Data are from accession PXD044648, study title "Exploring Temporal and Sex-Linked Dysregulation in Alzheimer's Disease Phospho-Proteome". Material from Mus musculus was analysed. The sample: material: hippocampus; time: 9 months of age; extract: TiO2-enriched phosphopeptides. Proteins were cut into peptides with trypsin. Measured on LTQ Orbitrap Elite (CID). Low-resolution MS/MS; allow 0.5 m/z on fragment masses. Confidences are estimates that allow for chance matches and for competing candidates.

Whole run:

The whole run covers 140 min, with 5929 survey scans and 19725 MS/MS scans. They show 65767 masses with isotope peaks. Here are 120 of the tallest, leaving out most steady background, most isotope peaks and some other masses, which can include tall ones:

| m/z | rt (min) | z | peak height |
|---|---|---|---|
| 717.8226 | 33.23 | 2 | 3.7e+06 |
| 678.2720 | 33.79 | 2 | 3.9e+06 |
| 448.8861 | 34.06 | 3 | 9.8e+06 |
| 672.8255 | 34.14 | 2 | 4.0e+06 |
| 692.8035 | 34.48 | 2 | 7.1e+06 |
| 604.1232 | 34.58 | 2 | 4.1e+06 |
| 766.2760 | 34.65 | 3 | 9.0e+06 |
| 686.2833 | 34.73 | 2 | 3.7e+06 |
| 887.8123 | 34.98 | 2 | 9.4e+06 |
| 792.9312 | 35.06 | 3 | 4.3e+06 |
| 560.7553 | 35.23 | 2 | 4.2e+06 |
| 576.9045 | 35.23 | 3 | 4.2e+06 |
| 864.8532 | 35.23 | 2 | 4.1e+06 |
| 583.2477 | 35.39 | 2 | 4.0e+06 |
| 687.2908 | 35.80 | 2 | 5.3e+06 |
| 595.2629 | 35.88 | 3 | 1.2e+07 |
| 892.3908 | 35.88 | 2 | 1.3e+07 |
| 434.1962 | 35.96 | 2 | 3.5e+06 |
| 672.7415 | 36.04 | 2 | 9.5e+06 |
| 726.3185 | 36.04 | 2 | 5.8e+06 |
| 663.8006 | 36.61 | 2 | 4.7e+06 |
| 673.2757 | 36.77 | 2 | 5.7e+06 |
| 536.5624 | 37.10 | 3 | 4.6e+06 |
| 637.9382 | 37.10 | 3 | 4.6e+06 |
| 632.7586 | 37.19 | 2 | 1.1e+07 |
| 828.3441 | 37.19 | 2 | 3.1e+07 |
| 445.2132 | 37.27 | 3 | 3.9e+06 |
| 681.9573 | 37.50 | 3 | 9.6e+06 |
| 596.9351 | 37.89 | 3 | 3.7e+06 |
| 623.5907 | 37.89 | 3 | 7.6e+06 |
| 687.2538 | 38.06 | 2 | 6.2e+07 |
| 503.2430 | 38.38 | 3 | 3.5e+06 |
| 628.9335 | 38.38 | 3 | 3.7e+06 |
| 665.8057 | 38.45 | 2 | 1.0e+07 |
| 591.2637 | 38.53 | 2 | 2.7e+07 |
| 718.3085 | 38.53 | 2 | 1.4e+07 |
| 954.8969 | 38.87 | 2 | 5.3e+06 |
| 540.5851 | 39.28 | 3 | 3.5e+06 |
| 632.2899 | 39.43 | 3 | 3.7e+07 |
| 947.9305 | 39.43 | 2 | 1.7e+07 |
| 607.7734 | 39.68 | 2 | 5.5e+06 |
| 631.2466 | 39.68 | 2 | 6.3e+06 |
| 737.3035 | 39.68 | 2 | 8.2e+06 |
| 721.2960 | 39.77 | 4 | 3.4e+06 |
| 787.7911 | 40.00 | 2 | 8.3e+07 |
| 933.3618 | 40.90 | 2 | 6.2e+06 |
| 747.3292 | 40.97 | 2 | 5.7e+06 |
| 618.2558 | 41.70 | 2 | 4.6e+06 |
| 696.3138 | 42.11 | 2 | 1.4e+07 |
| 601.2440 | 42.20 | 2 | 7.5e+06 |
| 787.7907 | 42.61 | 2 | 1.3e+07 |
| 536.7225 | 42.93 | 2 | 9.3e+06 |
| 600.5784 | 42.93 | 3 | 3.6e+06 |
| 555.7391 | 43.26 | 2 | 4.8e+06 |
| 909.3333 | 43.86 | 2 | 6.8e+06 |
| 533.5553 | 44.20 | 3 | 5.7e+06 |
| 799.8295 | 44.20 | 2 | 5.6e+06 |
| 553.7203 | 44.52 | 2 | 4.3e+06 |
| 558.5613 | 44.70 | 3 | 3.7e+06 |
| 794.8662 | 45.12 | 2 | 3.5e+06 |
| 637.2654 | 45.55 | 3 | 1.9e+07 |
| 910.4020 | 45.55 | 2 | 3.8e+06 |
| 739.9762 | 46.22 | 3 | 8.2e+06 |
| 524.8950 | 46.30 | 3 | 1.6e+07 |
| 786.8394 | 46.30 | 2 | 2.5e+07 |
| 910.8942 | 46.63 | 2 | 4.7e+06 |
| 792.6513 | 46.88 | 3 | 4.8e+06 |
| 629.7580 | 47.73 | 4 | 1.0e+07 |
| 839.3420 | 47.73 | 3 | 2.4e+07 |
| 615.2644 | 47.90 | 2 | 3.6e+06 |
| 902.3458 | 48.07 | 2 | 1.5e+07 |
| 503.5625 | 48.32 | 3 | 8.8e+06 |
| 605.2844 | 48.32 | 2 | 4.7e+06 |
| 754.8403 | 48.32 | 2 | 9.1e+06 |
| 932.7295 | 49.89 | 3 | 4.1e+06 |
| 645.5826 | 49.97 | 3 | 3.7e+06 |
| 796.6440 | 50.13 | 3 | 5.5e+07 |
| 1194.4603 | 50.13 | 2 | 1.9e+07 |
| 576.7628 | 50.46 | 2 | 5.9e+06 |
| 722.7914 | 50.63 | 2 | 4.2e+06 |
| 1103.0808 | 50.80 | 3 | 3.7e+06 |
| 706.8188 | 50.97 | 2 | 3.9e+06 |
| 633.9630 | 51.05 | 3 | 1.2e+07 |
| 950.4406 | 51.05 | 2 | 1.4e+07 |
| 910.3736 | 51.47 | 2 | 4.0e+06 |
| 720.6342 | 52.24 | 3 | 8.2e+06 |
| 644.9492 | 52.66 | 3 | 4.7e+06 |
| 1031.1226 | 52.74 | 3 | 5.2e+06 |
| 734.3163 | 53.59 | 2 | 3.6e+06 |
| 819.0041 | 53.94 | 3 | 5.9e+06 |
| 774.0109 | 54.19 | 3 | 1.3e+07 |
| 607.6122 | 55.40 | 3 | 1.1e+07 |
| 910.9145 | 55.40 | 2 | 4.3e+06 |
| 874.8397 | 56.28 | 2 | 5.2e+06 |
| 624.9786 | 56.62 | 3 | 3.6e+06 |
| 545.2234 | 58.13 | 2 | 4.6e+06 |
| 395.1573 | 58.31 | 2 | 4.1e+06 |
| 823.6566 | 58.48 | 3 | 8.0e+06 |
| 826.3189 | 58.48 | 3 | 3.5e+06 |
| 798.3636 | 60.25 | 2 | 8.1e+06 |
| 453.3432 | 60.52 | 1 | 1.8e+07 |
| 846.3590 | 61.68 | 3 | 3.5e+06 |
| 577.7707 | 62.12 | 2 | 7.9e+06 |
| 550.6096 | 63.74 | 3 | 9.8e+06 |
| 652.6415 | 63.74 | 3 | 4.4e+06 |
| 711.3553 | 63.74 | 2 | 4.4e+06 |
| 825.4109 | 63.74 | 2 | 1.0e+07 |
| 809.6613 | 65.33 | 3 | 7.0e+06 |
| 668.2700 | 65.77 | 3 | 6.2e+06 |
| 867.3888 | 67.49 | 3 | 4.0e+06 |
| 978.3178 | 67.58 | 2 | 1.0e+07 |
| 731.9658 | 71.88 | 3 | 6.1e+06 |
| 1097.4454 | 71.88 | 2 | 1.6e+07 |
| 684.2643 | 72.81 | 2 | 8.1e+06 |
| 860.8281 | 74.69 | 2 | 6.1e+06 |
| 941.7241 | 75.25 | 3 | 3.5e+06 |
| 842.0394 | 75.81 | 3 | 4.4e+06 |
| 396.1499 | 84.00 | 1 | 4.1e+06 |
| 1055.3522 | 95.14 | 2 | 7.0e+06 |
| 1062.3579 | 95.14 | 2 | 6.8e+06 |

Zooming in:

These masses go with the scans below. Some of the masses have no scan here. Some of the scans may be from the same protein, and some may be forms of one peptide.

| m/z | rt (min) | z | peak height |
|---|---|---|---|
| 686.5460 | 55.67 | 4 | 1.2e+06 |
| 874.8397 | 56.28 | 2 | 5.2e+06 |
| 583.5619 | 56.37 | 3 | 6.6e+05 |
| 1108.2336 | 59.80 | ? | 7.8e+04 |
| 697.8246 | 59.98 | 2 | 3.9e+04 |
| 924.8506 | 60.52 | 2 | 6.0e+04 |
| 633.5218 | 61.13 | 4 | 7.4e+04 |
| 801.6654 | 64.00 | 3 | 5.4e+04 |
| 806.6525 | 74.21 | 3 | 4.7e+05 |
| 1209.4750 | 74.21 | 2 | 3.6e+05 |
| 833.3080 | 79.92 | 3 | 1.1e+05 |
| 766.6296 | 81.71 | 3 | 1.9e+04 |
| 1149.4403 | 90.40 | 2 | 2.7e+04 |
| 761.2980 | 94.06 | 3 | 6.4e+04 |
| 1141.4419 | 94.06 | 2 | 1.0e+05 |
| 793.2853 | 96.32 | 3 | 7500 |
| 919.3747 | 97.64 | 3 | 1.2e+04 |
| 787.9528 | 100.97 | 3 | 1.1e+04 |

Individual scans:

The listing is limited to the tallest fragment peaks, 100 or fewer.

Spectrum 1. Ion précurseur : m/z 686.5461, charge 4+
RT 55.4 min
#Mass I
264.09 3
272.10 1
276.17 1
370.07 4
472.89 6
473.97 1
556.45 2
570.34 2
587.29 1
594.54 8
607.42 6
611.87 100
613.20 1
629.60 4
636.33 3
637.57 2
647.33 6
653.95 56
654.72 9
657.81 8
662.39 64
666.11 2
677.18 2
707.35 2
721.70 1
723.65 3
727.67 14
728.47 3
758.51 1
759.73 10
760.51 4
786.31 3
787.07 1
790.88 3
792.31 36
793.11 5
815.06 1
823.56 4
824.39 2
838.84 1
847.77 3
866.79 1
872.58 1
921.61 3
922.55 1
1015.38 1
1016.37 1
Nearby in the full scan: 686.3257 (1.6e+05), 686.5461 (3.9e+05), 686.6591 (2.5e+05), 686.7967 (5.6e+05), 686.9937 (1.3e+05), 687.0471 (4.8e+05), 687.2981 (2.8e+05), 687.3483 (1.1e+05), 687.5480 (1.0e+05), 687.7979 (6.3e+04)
Possible identities:
#1 MAS[Phospho]PPPSGPPSAAHTPFHQS[Phospho]PVEEK 0.55
#2 MAS[Phospho]PPPSGPPSAAHT[Phospho]PFHQSPVEEK 0.15
#3 MAS[Phospho]PPPSGPPS[Phospho]AAHTPFHQSPVEEK 0.10
Positional isomers that this scan does not fully resolve.
Peak annotations, taking the likeliest candidate: b3 370.07, precursor-H3PO4(4+) 662.39, y20(3+) 727.67, y21(3+) or y22-H3PO4(3+) 759.73, b23-H3PO4(3+) 790.88, y22(3+) 792.31

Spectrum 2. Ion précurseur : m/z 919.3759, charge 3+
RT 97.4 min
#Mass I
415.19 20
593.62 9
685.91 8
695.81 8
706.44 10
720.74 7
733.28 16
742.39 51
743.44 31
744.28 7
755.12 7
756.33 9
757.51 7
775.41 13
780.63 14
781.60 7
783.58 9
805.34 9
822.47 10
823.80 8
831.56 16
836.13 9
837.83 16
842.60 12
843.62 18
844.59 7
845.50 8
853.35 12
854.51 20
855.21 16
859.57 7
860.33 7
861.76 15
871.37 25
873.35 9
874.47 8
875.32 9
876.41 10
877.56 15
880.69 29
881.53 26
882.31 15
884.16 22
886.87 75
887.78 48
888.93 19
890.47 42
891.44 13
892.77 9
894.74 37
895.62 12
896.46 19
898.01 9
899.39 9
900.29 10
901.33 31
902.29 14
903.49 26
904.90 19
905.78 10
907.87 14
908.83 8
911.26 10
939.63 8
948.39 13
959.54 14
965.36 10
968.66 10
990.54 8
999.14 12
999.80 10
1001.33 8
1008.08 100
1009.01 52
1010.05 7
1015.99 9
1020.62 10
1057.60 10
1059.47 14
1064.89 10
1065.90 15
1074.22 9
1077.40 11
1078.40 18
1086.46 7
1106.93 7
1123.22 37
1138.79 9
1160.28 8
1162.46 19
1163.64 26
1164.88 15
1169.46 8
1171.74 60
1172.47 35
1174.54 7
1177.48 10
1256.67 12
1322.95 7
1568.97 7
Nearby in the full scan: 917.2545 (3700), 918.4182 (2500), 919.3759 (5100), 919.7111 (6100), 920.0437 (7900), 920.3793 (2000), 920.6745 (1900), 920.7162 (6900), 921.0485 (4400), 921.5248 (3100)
Possible identities:
#1 DLWPMVS[Phospho]PEDTQSLSFSEES[Phospho]PSK 0.65
#2 DLWPMVS[Phospho]PEDTQSLSFSEESPS[Phospho]K 0.10
#3 DLWPMVSPEDTQS[Phospho]LSFSEES[Phospho]PSK 0.05
Positional isomers that this scan does not fully resolve.
Peak annotations, taking the likeliest candidate: b3 415.19, b6 742.39, b6+i 743.44, y6 756.33, b14-H2O(2+) 831.56, b15(2+) 884.16, precursor-H3PO4(3+) 886.87, y8 990.54, b17(2+) 1001.33, y17(2+) 1008.08, y18(2+) 1057.60, y9-H2O 1059.47, y19-H3PO4(2+) 1074.22, y9 1077.40, y19(2+) 1123.22, y20(2+) 1171.74, y10-H2O 1172.47, b22-H3PO4(2+) 1256.67

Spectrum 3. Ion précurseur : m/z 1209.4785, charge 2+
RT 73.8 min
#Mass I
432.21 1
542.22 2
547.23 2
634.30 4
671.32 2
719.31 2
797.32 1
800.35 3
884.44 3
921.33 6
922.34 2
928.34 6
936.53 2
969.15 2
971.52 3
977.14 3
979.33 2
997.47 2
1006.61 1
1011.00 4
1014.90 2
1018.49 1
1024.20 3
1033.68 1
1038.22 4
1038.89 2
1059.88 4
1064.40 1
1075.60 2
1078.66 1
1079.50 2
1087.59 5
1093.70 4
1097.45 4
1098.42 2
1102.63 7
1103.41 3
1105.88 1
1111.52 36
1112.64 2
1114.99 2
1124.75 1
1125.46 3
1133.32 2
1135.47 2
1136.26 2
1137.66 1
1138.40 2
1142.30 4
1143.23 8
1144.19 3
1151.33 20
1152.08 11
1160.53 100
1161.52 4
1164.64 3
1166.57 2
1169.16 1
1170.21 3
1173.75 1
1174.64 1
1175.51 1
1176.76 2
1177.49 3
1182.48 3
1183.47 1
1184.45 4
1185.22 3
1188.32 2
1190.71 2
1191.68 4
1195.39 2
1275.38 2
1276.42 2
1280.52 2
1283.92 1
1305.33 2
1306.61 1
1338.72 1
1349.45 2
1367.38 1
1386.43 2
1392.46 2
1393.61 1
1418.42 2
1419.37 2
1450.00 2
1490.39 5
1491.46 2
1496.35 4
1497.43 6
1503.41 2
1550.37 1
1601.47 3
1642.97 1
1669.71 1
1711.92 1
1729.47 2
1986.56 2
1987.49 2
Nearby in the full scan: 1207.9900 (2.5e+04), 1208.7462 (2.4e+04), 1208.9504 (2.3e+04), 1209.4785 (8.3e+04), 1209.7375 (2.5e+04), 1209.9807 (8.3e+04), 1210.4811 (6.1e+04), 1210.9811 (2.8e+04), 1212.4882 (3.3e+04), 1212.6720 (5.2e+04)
Possible identities:
#1 VAELEEEQS[Phospho]QGS[Phospho]SSYSDWVK 0.50
#2 VAELEEEQS[Phospho]QGSS[Phospho]SYSDWVK 0.25
#3 VAELEEEQS[Phospho]QGSSS[Phospho]YSDWVK 0.10
#4 VAELEEEQSQGS[Phospho]S[Phospho]SYSDWVK 0.10
Positional isomers that this scan does not fully resolve.
Peak annotations, taking the likeliest candidate: y4 547.23, y5 634.30, b7 800.35, y7 884.44, b8 928.34, y8 971.52, b9-H3PO4 997.47, y17-H3PO4(2+) 1011.00, y17(2+) 1059.88, y18-H3PO4(2+) 1075.60, y10-H3PO4 1097.45, y10-H3PO4+i 1098.42, b10-H3PO4 1125.46, y19-H2O(2+) or y19-NH3(2+) 1151.33, precursor-H3PO4(2+) 1160.53, y10-H2O 1177.49, b11-H3PO4 1182.48, b11-H3PO4+i 1183.47, b12-H3PO4 1349.45, y12-H3PO4 1392.46, y12-H3PO4+i 1393.61, y12 1490.39, y12+i 1491.46, y13-NH3 1601.47, y14-H2O 1729.47

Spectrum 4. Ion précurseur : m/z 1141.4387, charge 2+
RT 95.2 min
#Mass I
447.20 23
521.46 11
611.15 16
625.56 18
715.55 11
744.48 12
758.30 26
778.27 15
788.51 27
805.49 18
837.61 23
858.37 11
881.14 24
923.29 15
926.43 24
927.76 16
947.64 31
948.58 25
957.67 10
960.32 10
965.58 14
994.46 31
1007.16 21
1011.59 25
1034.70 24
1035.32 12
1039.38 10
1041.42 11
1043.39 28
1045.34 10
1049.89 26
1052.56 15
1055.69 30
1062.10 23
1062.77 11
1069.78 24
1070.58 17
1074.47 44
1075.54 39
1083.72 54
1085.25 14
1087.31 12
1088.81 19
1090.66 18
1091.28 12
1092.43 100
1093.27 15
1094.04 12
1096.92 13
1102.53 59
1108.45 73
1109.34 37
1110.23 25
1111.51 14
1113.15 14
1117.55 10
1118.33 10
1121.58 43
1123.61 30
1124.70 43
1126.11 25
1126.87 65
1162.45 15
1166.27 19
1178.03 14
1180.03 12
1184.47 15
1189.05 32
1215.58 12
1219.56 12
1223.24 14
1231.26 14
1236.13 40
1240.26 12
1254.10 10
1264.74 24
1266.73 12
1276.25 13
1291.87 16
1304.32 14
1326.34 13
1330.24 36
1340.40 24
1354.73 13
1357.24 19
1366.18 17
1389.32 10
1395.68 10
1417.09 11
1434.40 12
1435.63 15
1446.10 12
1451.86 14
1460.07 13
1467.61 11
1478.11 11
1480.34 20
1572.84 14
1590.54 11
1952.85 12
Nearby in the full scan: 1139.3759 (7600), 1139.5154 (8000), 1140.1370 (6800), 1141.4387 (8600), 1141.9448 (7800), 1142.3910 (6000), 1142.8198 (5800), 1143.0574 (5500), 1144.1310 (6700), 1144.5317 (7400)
Possible identities:
#1 S[Phospho]PESLSS[Phospho]PAMEDLAMEWGGK 0.45
#2 S[Phospho]PESLS[Phospho]SPAMEDLAMEWGGK 0.30
#3 S[Phospho]PES[Phospho]LSSPAMEDLAMEWGGK 0.10
Positional isomers that this scan does not fully resolve.
Peak annotations, taking the likeliest candidate: y4 447.20, y7 778.27, precursor-H3PO4(2+) 1092.43, y11 1266.73, b11 1276.25

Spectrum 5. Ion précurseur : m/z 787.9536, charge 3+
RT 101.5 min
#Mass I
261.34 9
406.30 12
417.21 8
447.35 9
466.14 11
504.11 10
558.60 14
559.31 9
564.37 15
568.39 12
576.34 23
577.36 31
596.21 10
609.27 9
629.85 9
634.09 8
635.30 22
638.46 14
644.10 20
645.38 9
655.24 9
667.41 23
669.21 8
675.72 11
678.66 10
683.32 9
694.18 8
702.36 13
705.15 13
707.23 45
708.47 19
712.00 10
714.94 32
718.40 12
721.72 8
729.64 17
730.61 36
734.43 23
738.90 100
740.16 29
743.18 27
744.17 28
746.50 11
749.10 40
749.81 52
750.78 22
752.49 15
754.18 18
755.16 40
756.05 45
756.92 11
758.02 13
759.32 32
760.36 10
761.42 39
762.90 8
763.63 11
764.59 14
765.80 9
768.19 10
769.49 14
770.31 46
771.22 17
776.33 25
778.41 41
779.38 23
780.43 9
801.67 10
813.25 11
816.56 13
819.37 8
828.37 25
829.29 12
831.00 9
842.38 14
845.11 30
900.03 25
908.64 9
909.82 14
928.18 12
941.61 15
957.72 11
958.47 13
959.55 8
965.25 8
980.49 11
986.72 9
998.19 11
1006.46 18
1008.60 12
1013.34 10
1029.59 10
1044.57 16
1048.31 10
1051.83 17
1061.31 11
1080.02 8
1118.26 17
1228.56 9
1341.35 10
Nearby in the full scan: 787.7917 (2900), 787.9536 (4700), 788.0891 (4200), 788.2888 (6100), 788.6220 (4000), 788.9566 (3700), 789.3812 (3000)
Possible identities:
#1 S[Phospho]PES[Phospho]LSS[Phospho]PAMEDLAMEWGGK 0.50
#2 S[Phospho]PESLS[Phospho]S[Phospho]PAMEDLAMEWGGK 0.25
#3 SPES[Phospho]LS[Phospho]S[Phospho]PAMEDLAMEWGGK 0.10
#4 S[Phospho]PES[Phospho]LS[Phospho]SPAMEDLAMEWGGK 0.10
Positional isomers that this scan does not fully resolve.
Peak annotations, taking the likeliest candidate: y3 261.34, y4 447.35, y5-NH3 or y10-H2O(2+) 559.31, y10(2+) 568.39, y5 576.34, b11-H3PO4(2+) 629.85, y11(2+) 634.09, b11(2+) 678.66, y6 707.23, precursor-H3PO4(3+) 755.16, b6 or y7-NH3 761.42, y7 778.41, y14(2+) 801.67, b14(2+) 828.37, y15(2+) 845.11, b7 928.18, b16(2+) 958.47, y9 1006.46, b18(2+) 1080.02

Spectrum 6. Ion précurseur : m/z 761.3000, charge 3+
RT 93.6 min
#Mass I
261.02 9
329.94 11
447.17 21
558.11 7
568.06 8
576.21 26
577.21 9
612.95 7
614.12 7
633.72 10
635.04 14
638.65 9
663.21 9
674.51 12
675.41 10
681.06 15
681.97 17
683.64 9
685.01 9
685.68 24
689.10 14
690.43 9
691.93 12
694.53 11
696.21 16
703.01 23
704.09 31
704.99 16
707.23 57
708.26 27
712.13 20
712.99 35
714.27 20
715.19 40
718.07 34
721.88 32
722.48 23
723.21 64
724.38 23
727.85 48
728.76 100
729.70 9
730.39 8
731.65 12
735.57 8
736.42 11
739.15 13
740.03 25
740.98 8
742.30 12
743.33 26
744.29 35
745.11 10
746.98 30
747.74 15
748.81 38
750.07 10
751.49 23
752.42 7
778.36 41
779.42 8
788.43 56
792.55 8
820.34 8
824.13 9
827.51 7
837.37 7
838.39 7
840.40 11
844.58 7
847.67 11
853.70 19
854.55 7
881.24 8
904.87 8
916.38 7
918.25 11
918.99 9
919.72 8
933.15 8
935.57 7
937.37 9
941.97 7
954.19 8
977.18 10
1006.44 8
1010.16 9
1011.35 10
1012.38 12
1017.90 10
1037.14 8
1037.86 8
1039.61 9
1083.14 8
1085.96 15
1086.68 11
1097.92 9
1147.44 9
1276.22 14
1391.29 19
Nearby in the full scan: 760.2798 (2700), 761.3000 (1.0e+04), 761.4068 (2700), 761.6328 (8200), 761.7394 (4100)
Possible identities:
#1 SPES[Phospho]LSS[Phospho]PAMEDLAMEWGGK 0.30
#2 S[Phospho]PESLSS[Phospho]PAMEDLAMEWGGK 0.30
#3 S[Phospho]PES[Phospho]LSSPAMEDLAMEWGGK 0.10
#4 S[Phospho]PESLS[Phospho]SPAMEDLAMEWGGK 0.10
Positional isomers that this scan does not fully resolve.
Peak annotations, taking the likeliest candidate: y3 261.02, y4 447.17, y5-H2O 558.11, y10(2+) 568.06, y5 576.21, y5+i 577.21, y11(2+) 633.72, b11(2+) 638.65, b6-H2O 663.21, b6 681.06, b12(2+) 696.21, b13-H3PO4(2+) 704.09, y6 707.23, y6+i 708.26, y13(2+) 718.07, precursor-H3PO4(3+) 728.76, b14-H3PO4(2+) 739.15, y7 778.36, y7+i 779.42, b14(2+) 788.43, b15(2+) 853.70, b16(2+) or b9-H3PO4 918.25, y9 1006.44, b17(2+) 1011.35, y19(2+) 1097.92, b10 1147.44, b11 1276.22, b12 1391.29

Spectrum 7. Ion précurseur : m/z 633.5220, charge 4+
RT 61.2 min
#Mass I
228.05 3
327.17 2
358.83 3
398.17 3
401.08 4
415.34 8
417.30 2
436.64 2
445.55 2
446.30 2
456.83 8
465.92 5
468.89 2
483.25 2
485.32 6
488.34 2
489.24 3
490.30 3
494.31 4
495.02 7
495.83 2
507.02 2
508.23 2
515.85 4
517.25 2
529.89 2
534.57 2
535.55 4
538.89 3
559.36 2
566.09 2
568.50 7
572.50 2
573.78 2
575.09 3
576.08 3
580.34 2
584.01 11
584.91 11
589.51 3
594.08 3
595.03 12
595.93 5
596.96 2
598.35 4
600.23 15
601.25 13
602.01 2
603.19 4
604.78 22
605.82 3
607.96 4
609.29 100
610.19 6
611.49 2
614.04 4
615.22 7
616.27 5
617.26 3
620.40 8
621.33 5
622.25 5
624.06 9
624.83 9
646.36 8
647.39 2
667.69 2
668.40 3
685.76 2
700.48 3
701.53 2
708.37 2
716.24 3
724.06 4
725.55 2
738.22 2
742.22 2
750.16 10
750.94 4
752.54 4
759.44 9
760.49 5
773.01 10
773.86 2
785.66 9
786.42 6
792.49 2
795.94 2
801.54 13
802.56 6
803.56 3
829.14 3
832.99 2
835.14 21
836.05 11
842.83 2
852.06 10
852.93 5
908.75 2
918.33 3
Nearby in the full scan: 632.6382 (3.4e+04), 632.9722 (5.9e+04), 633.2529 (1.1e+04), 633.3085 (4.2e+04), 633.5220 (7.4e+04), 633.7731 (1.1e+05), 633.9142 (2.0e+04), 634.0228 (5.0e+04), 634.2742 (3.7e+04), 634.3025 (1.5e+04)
Possible identities:
#1 KHS[Phospho]PGEITGPGGHFMTSDSS[Phospho]LTK 0.35
#2 KHS[Phospho]PGEITGPGGHFMTSDS[Phospho]SLTK 0.30
#3 KHS[Phospho]PGEITGPGGHFMTSDSSLT[Phospho]K 0.15
#4 KHS[Phospho]PGEITGPGGHFMTS[Phospho]DSSLTK 0.05
Positional isomers that this scan does not fully resolve.
Peak annotations, taking the likeliest candidate: b5-H3PO4 489.24, b12(2+) or y17-H2O(3+) 600.23, precursor-H3PO4(4+) 609.29, y5 615.22, b6 716.24, y14(2+) 773.01, y15(2+) 801.54, y16(2+) 852.06, y8 918.33

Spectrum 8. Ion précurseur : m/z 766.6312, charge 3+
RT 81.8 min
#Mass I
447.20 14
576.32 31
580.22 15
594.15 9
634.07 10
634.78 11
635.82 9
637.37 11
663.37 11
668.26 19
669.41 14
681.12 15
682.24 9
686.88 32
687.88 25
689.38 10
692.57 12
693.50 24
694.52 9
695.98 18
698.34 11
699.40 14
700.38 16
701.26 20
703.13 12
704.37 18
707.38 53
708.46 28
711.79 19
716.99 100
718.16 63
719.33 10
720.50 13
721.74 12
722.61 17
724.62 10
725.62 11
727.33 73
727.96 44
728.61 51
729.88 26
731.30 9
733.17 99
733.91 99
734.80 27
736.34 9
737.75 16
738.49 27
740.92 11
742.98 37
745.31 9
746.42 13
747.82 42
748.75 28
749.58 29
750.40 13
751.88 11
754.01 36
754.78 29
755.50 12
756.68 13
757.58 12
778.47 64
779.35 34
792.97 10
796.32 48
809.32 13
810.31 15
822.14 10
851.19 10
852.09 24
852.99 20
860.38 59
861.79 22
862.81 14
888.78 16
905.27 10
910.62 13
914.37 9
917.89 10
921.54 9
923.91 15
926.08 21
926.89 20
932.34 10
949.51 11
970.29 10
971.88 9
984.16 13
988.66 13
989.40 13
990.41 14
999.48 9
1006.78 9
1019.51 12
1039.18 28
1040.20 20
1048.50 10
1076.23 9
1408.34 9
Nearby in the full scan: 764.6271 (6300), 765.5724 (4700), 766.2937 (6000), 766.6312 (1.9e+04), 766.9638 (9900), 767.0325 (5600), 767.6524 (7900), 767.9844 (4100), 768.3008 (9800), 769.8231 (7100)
Possible identities:
#1 S[Phospho]PESLSS[Phospho]PAM[Oxidation]EDLAMEWGGK 0.75
#2 SPES[Phospho]LSS[Phospho]PAM[Oxidation]EDLAMEWGGK 0.15
Positional isomers that this scan does not fully resolve.
Peak annotations, taking the likeliest candidate: y4 447.20, y5 576.32, b5 594.15, y6-H2O 689.38, b12(2+) 704.37, y6 707.38, y6+i 708.46, b13-H3PO4(2+) 711.79, precursor-H3PO4(3+) 733.91, y7 778.47, y7+i 779.35, b14(2+) 796.32, y14(2+) 809.32, y16-H3PO4(2+) 860.38, b15(2+) 861.79, b17(2+) 1019.51

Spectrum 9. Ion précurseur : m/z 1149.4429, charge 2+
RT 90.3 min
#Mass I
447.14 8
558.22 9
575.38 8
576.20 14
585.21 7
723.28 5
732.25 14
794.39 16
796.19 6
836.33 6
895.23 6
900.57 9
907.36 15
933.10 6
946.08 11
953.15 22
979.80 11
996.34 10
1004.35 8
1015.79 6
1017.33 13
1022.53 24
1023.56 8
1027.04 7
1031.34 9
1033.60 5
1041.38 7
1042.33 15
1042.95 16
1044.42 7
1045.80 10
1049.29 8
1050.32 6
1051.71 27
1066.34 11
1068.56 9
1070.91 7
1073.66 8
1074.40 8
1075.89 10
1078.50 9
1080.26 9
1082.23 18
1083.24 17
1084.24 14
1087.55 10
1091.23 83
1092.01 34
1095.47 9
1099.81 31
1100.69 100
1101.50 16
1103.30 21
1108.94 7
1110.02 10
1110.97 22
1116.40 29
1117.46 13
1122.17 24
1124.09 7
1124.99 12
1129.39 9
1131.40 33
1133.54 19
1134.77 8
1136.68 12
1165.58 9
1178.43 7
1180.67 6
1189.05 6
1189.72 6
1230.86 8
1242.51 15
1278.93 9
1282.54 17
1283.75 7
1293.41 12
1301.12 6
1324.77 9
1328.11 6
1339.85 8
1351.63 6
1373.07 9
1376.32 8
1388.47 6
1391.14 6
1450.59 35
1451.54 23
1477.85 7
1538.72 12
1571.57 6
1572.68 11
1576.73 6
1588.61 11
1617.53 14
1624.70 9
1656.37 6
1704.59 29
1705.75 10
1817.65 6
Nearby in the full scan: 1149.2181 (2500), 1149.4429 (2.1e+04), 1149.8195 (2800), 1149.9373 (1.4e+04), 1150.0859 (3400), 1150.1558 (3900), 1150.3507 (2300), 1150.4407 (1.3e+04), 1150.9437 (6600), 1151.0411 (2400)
Possible identities:
#1 S[Phospho]PESLSS[Phospho]PAMEDLAM[Oxidation]EWGGK 0.70
#2 S[Phospho]PESLS[Phospho]SPAMEDLAM[Oxidation]EWGGK 0.10
#3 S[Phospho]PES[Phospho]LSSPAMEDLAM[Oxidation]EWGGK 0.10
Positional isomers that this scan does not fully resolve.
Peak annotations, taking the likeliest candidate: y4 447.14, y5-H2O 558.22, y5 or b5-H2O 576.20, y6 723.28, y7 794.39, y8 907.36, y17(2+) 953.15, y9-H2O 1004.35, y18(2+) or y19-H3PO4(2+) 1017.33, y9 1022.53, y9+i 1023.56, b10-H3PO4 1049.29, b10-H3PO4+i 1050.32, precursor-H3PO4(2+) 1100.69, b10-H2O 1129.39, y10-H2O 1133.54, b11-H3PO4 1178.43, y11 1282.54, b12-H3PO4 1293.41, y13 1450.59, y13+i 1451.54, y14 1617.53, b15-H3PO4 1624.70, y15 or b15-H2O 1704.59, y16 1817.65

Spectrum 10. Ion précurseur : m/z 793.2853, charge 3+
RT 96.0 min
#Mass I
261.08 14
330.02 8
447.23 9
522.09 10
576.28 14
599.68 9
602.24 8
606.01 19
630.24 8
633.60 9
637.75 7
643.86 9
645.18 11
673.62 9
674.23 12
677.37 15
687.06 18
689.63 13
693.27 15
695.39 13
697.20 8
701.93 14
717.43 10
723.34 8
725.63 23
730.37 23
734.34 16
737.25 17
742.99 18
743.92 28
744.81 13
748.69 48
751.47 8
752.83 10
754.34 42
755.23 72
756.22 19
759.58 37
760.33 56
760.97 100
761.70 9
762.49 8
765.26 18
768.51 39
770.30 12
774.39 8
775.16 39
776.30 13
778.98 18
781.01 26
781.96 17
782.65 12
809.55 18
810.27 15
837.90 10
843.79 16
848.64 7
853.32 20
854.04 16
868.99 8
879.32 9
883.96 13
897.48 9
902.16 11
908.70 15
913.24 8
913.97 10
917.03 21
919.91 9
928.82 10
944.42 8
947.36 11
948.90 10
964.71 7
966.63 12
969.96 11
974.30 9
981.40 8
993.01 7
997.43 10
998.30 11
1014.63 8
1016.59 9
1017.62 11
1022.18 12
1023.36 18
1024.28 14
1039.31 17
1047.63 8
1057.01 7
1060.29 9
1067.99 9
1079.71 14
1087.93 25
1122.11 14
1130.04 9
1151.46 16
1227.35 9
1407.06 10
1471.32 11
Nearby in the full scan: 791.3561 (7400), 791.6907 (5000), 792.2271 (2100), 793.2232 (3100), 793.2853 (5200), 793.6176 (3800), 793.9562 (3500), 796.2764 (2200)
Possible identities:
#1 S[Phospho]PES[Phospho]LSS[Phospho]PAMEDLAM[Oxidation]EWGGK 0.60
#2 S[Phospho]PESLS[Phospho]S[Phospho]PAMEDLAM[Oxidation]EWGGK 0.30
Positional isomers that this scan does not fully resolve.
Peak annotations, taking the likeliest candidate: y3 261.08, y4 447.23, y5 or y10(2+) 576.28, b5 674.23, y12(2+) 677.37, y6 723.34, b13-H3PO4(2+) 743.92, precursor-H3PO4(3+) 760.97, y14(2+) 809.55, b16(2+) 966.63, y17(2+) 993.01, b9-H3PO4 998.30, y19-H3PO4(2+) 1057.01, b18(2+) 1087.93, y10 1151.46, b10 1227.35, b12 1471.32

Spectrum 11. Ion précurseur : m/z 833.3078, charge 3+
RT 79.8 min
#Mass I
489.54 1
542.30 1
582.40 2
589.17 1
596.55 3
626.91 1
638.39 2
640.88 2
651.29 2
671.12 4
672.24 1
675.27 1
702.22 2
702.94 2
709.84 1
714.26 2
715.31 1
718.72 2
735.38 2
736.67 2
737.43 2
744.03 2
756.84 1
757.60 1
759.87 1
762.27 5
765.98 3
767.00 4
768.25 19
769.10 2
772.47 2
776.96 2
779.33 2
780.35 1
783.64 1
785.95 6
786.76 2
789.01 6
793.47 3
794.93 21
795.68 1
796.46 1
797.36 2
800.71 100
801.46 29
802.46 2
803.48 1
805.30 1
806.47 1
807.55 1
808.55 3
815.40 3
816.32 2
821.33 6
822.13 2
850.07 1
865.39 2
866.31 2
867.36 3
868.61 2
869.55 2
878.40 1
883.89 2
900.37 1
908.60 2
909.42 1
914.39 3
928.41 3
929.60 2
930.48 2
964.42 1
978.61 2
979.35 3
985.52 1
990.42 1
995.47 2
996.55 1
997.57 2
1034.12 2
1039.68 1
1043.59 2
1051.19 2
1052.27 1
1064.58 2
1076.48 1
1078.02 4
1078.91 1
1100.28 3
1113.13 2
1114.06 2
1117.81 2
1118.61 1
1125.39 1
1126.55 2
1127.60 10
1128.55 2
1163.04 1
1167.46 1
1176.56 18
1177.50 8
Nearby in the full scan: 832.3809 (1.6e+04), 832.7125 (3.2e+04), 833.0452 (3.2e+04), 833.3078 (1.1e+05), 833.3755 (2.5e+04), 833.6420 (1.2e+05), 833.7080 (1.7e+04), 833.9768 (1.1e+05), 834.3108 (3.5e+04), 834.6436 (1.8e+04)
Possible identities: no confident match

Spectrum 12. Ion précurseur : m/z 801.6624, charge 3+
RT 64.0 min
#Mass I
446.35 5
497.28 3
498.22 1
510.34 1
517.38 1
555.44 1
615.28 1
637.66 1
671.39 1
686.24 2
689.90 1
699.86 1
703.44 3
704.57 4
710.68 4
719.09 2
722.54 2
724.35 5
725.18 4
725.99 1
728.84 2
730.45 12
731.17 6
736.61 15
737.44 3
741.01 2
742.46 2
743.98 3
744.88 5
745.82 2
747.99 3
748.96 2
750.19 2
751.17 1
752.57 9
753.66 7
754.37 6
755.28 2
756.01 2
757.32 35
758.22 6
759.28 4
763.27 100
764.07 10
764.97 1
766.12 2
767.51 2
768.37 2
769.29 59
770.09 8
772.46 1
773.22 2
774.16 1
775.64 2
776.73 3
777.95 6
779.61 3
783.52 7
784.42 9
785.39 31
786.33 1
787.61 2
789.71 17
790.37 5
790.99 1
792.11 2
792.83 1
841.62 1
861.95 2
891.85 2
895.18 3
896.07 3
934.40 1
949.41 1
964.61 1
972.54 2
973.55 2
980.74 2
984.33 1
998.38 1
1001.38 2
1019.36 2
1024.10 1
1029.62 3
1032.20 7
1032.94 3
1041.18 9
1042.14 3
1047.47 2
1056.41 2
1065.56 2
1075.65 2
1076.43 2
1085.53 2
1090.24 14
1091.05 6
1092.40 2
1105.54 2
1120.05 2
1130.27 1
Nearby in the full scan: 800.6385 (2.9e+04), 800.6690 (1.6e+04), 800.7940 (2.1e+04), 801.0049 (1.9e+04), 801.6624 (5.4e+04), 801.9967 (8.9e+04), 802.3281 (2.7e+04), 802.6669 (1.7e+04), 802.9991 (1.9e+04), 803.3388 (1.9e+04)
Possible identities:
#1 HSPGEITGPGGHFMT[Phospho]SDSS[Phospho]LTK 0.25
#2 HSPGEITGPGGHFMT[Phospho]SDS[Phospho]SLTK 0.20
#3 HSPGEITGPGGHFMTS[Phospho]DSS[Phospho]LTK 0.10
#4 HSPGEITGPGGHFMTS[Phospho]DS[Phospho]SLTK 0.10
Positional isomers that this scan does not fully resolve.
Peak annotations, taking the likeliest candidate: b14(2+) 703.44, y6 730.45, b15-H3PO4(2+) 744.88, precursor-H3PO4(3+) 769.29, b20-H3PO4(2+) 1029.62, y20-H3PO4(2+) or y19(2+) 1041.18, y20(2+) 1090.24

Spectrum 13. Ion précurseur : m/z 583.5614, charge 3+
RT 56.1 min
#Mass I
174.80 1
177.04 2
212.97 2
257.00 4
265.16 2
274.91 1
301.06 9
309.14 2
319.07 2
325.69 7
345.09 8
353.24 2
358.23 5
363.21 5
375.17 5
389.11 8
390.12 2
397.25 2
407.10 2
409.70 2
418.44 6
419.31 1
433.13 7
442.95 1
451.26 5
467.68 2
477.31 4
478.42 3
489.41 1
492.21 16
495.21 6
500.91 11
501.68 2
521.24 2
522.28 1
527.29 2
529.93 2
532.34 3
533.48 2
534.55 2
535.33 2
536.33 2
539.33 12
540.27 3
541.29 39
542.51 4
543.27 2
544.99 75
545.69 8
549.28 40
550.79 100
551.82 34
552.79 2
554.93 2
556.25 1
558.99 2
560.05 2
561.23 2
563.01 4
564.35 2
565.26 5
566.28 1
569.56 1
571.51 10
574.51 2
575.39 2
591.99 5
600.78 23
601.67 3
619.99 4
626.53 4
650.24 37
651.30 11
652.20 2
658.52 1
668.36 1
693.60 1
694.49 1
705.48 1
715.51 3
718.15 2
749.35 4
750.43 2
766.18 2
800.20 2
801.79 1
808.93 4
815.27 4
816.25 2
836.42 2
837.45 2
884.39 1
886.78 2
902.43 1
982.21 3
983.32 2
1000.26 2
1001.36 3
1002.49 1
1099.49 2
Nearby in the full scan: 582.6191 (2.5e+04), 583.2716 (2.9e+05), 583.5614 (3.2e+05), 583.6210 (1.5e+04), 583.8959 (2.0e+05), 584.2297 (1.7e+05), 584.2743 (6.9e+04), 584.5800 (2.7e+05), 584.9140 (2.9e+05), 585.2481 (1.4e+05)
Possible identities:
#1 S[Phospho]PPC[Carbamidomethyl]EDFSVTGESEK 0.99
Peak annotations: y3 363.21, y7(2+) 375.17, y4 or y9(2+) 492.21, b8(2+) 500.91, y5 549.28, b10(2+) 600.78, y6 650.24, y7 749.35, y7+i 750.43, b7-H3PO4 815.27, b7-H3PO4+i 816.25, b8 1000.26, b9-H3PO4 1001.36, b9-H3PO4+i 1002.49

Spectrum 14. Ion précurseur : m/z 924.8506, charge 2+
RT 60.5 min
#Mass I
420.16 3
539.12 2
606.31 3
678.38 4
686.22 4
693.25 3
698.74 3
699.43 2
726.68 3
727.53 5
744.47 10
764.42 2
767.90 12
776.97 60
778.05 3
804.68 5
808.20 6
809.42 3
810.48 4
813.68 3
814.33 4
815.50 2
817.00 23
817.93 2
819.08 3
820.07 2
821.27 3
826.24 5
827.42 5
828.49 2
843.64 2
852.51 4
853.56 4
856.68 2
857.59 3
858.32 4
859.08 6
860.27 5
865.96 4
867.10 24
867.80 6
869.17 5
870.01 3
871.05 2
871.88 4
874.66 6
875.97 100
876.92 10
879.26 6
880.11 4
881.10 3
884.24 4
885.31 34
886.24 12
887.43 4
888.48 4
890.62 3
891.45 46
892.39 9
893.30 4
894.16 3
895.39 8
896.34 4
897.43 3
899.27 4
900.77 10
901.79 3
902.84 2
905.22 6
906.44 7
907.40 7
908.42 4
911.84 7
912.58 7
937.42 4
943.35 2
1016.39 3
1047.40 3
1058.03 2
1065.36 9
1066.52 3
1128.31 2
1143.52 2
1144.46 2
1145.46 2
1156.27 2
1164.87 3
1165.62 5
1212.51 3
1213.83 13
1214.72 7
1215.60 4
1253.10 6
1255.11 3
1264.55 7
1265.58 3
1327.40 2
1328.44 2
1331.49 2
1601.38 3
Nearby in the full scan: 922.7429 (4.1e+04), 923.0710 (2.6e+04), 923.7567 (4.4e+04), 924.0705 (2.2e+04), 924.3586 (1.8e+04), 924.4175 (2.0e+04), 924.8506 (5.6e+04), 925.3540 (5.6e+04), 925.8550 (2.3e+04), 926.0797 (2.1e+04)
Possible identities:
#1 S[Phospho]EPQDFQEDSWGDTK 0.99
Peak annotations: y4 420.16, b5-H3PO4 539.12, y5 606.31, b6-H3PO4 686.22, y6 693.25, y13-H2O(2+) 767.90, y13(2+) 776.97, y7 808.20, b7-H3PO4 814.33, b7-H3PO4+i 815.50, precursor-H3PO4(2+) 875.97, y8 937.42, b8-H3PO4 943.35, y9-H2O 1047.40, y9 1065.36, y9+i 1066.52, b9 1156.27, y10 1212.51, y11 1327.40, y11+i 1328.44, b11-H3PO4 1331.49, b13 1601.38

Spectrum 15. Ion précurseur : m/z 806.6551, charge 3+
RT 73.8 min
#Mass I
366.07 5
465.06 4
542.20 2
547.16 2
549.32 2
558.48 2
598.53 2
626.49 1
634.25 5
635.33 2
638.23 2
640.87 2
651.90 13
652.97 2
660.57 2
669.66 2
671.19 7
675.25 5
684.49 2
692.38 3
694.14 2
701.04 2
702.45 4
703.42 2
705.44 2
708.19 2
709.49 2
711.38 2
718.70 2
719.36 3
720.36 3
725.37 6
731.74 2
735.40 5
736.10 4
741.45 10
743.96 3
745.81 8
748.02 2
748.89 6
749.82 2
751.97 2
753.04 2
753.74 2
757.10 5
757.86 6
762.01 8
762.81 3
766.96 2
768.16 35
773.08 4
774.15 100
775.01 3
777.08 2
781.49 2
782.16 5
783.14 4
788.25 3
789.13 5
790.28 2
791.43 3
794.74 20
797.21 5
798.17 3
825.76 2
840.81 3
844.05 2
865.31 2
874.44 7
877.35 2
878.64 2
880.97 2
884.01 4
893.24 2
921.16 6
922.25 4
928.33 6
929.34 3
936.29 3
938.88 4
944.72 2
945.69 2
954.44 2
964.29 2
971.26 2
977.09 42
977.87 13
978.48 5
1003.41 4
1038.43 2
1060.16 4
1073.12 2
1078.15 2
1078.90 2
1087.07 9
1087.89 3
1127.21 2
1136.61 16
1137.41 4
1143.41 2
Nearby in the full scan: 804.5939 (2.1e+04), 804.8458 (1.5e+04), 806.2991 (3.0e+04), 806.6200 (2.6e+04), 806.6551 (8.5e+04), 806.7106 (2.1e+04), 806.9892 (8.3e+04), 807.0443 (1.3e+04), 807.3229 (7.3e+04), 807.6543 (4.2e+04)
Possible identities:
#1 VAELEEEQS[Phospho]QGS[Phospho]SSYSDWVK 0.50
#2 VAELEEEQSQGS[Phospho]S[Phospho]SYSDWVK 0.15
#3 VAELEEEQS[Phospho]QGSS[Phospho]SYSDWVK 0.15
#4 VAELEEEQSQGS[Phospho]SS[Phospho]YSDWVK 0.10
Positional isomers that this scan does not fully resolve.
Peak annotations, taking the likeliest candidate: y5 634.25, y5+i 635.33, b6 671.19, b14-H3PO4(2+) 762.01, b13(2+) 768.16, precursor-H3PO4(3+) 774.15, y6 797.21, y6+i 798.17, b8 928.33, b8+i 929.34, b18(2+) 1087.07, b19(2+) 1136.61

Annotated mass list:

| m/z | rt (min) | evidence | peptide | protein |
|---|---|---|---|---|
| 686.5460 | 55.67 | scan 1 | MAS[Phospho]PPPSGPPSAAHTPFHQS[Phospho]PVEEK (uncertain) | Map1a, if the peptide is right |
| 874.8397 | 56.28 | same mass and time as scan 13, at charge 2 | S[Phospho]PPC[Carbamidomethyl]EDFSVTGESEK | Map1a |
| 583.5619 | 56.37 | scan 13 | S[Phospho]PPC[Carbamidomethyl]EDFSVTGESEK | Map1a |
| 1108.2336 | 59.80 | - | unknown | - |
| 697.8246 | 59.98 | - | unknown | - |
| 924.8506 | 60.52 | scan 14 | S[Phospho]EPQDFQEDSWGDTK | Map1a |
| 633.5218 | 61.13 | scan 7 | KHS[Phospho]PGEITGPGGHFMTSDSS[Phospho]LTK (site uncertain) | Map1a |
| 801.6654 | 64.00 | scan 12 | HSPGEITGPGGHFMT[Phospho]SDSS[Phospho]LTK (only a guess) | Map1a, if the peptide is right |
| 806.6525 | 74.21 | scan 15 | VAELEEEQS[Phospho]QGS[Phospho]SSYSDWVK (site uncertain) | Map1a |
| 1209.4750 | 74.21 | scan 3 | VAELEEEQS[Phospho]QGS[Phospho]SSYSDWVK (site uncertain) | Map1a |
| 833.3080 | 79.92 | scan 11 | unknown | - |
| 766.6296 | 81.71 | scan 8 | S[Phospho]PESLSS[Phospho]PAM[Oxidation]EDLAMEWGGK (site uncertain) | Map1a |
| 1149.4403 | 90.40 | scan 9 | S[Phospho]PESLSS[Phospho]PAMEDLAM[Oxidation]EWGGK (site uncertain) | Map1a |
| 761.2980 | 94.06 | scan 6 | SPES[Phospho]LSS[Phospho]PAMEDLAMEWGGK (only a guess) | Map1a, if the peptide is right |
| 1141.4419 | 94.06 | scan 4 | S[Phospho]PESLSS[Phospho]PAMEDLAMEWGGK (site uncertain) | Map1a |
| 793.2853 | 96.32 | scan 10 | S[Phospho]PES[Phospho]LSS[Phospho]PAMEDLAM[Oxidation]EWGGK (site uncertain) | Map1a |
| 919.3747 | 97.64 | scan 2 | DLWPMVS[Phospho]PEDTQSLSFSEES[Phospho]PSK (uncertain) | Map1a, if the peptide is right |
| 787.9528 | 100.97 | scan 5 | S[Phospho]PES[Phospho]LSS[Phospho]PAMEDLAMEWGGK (site uncertain) | Map1a |

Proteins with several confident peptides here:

- Scans 3, 4, 5, 7, 8, 9, 10, 13, 14 and 15: 5 peptides of Microtubule-associated protein 1A (Map1a, Q9QYR6). These scans cover residues 106-125, 908-922, 1014-1028 and 1287-1329 of its 2776 residues. Scans 1, 2, 6 and 12 may belong here too.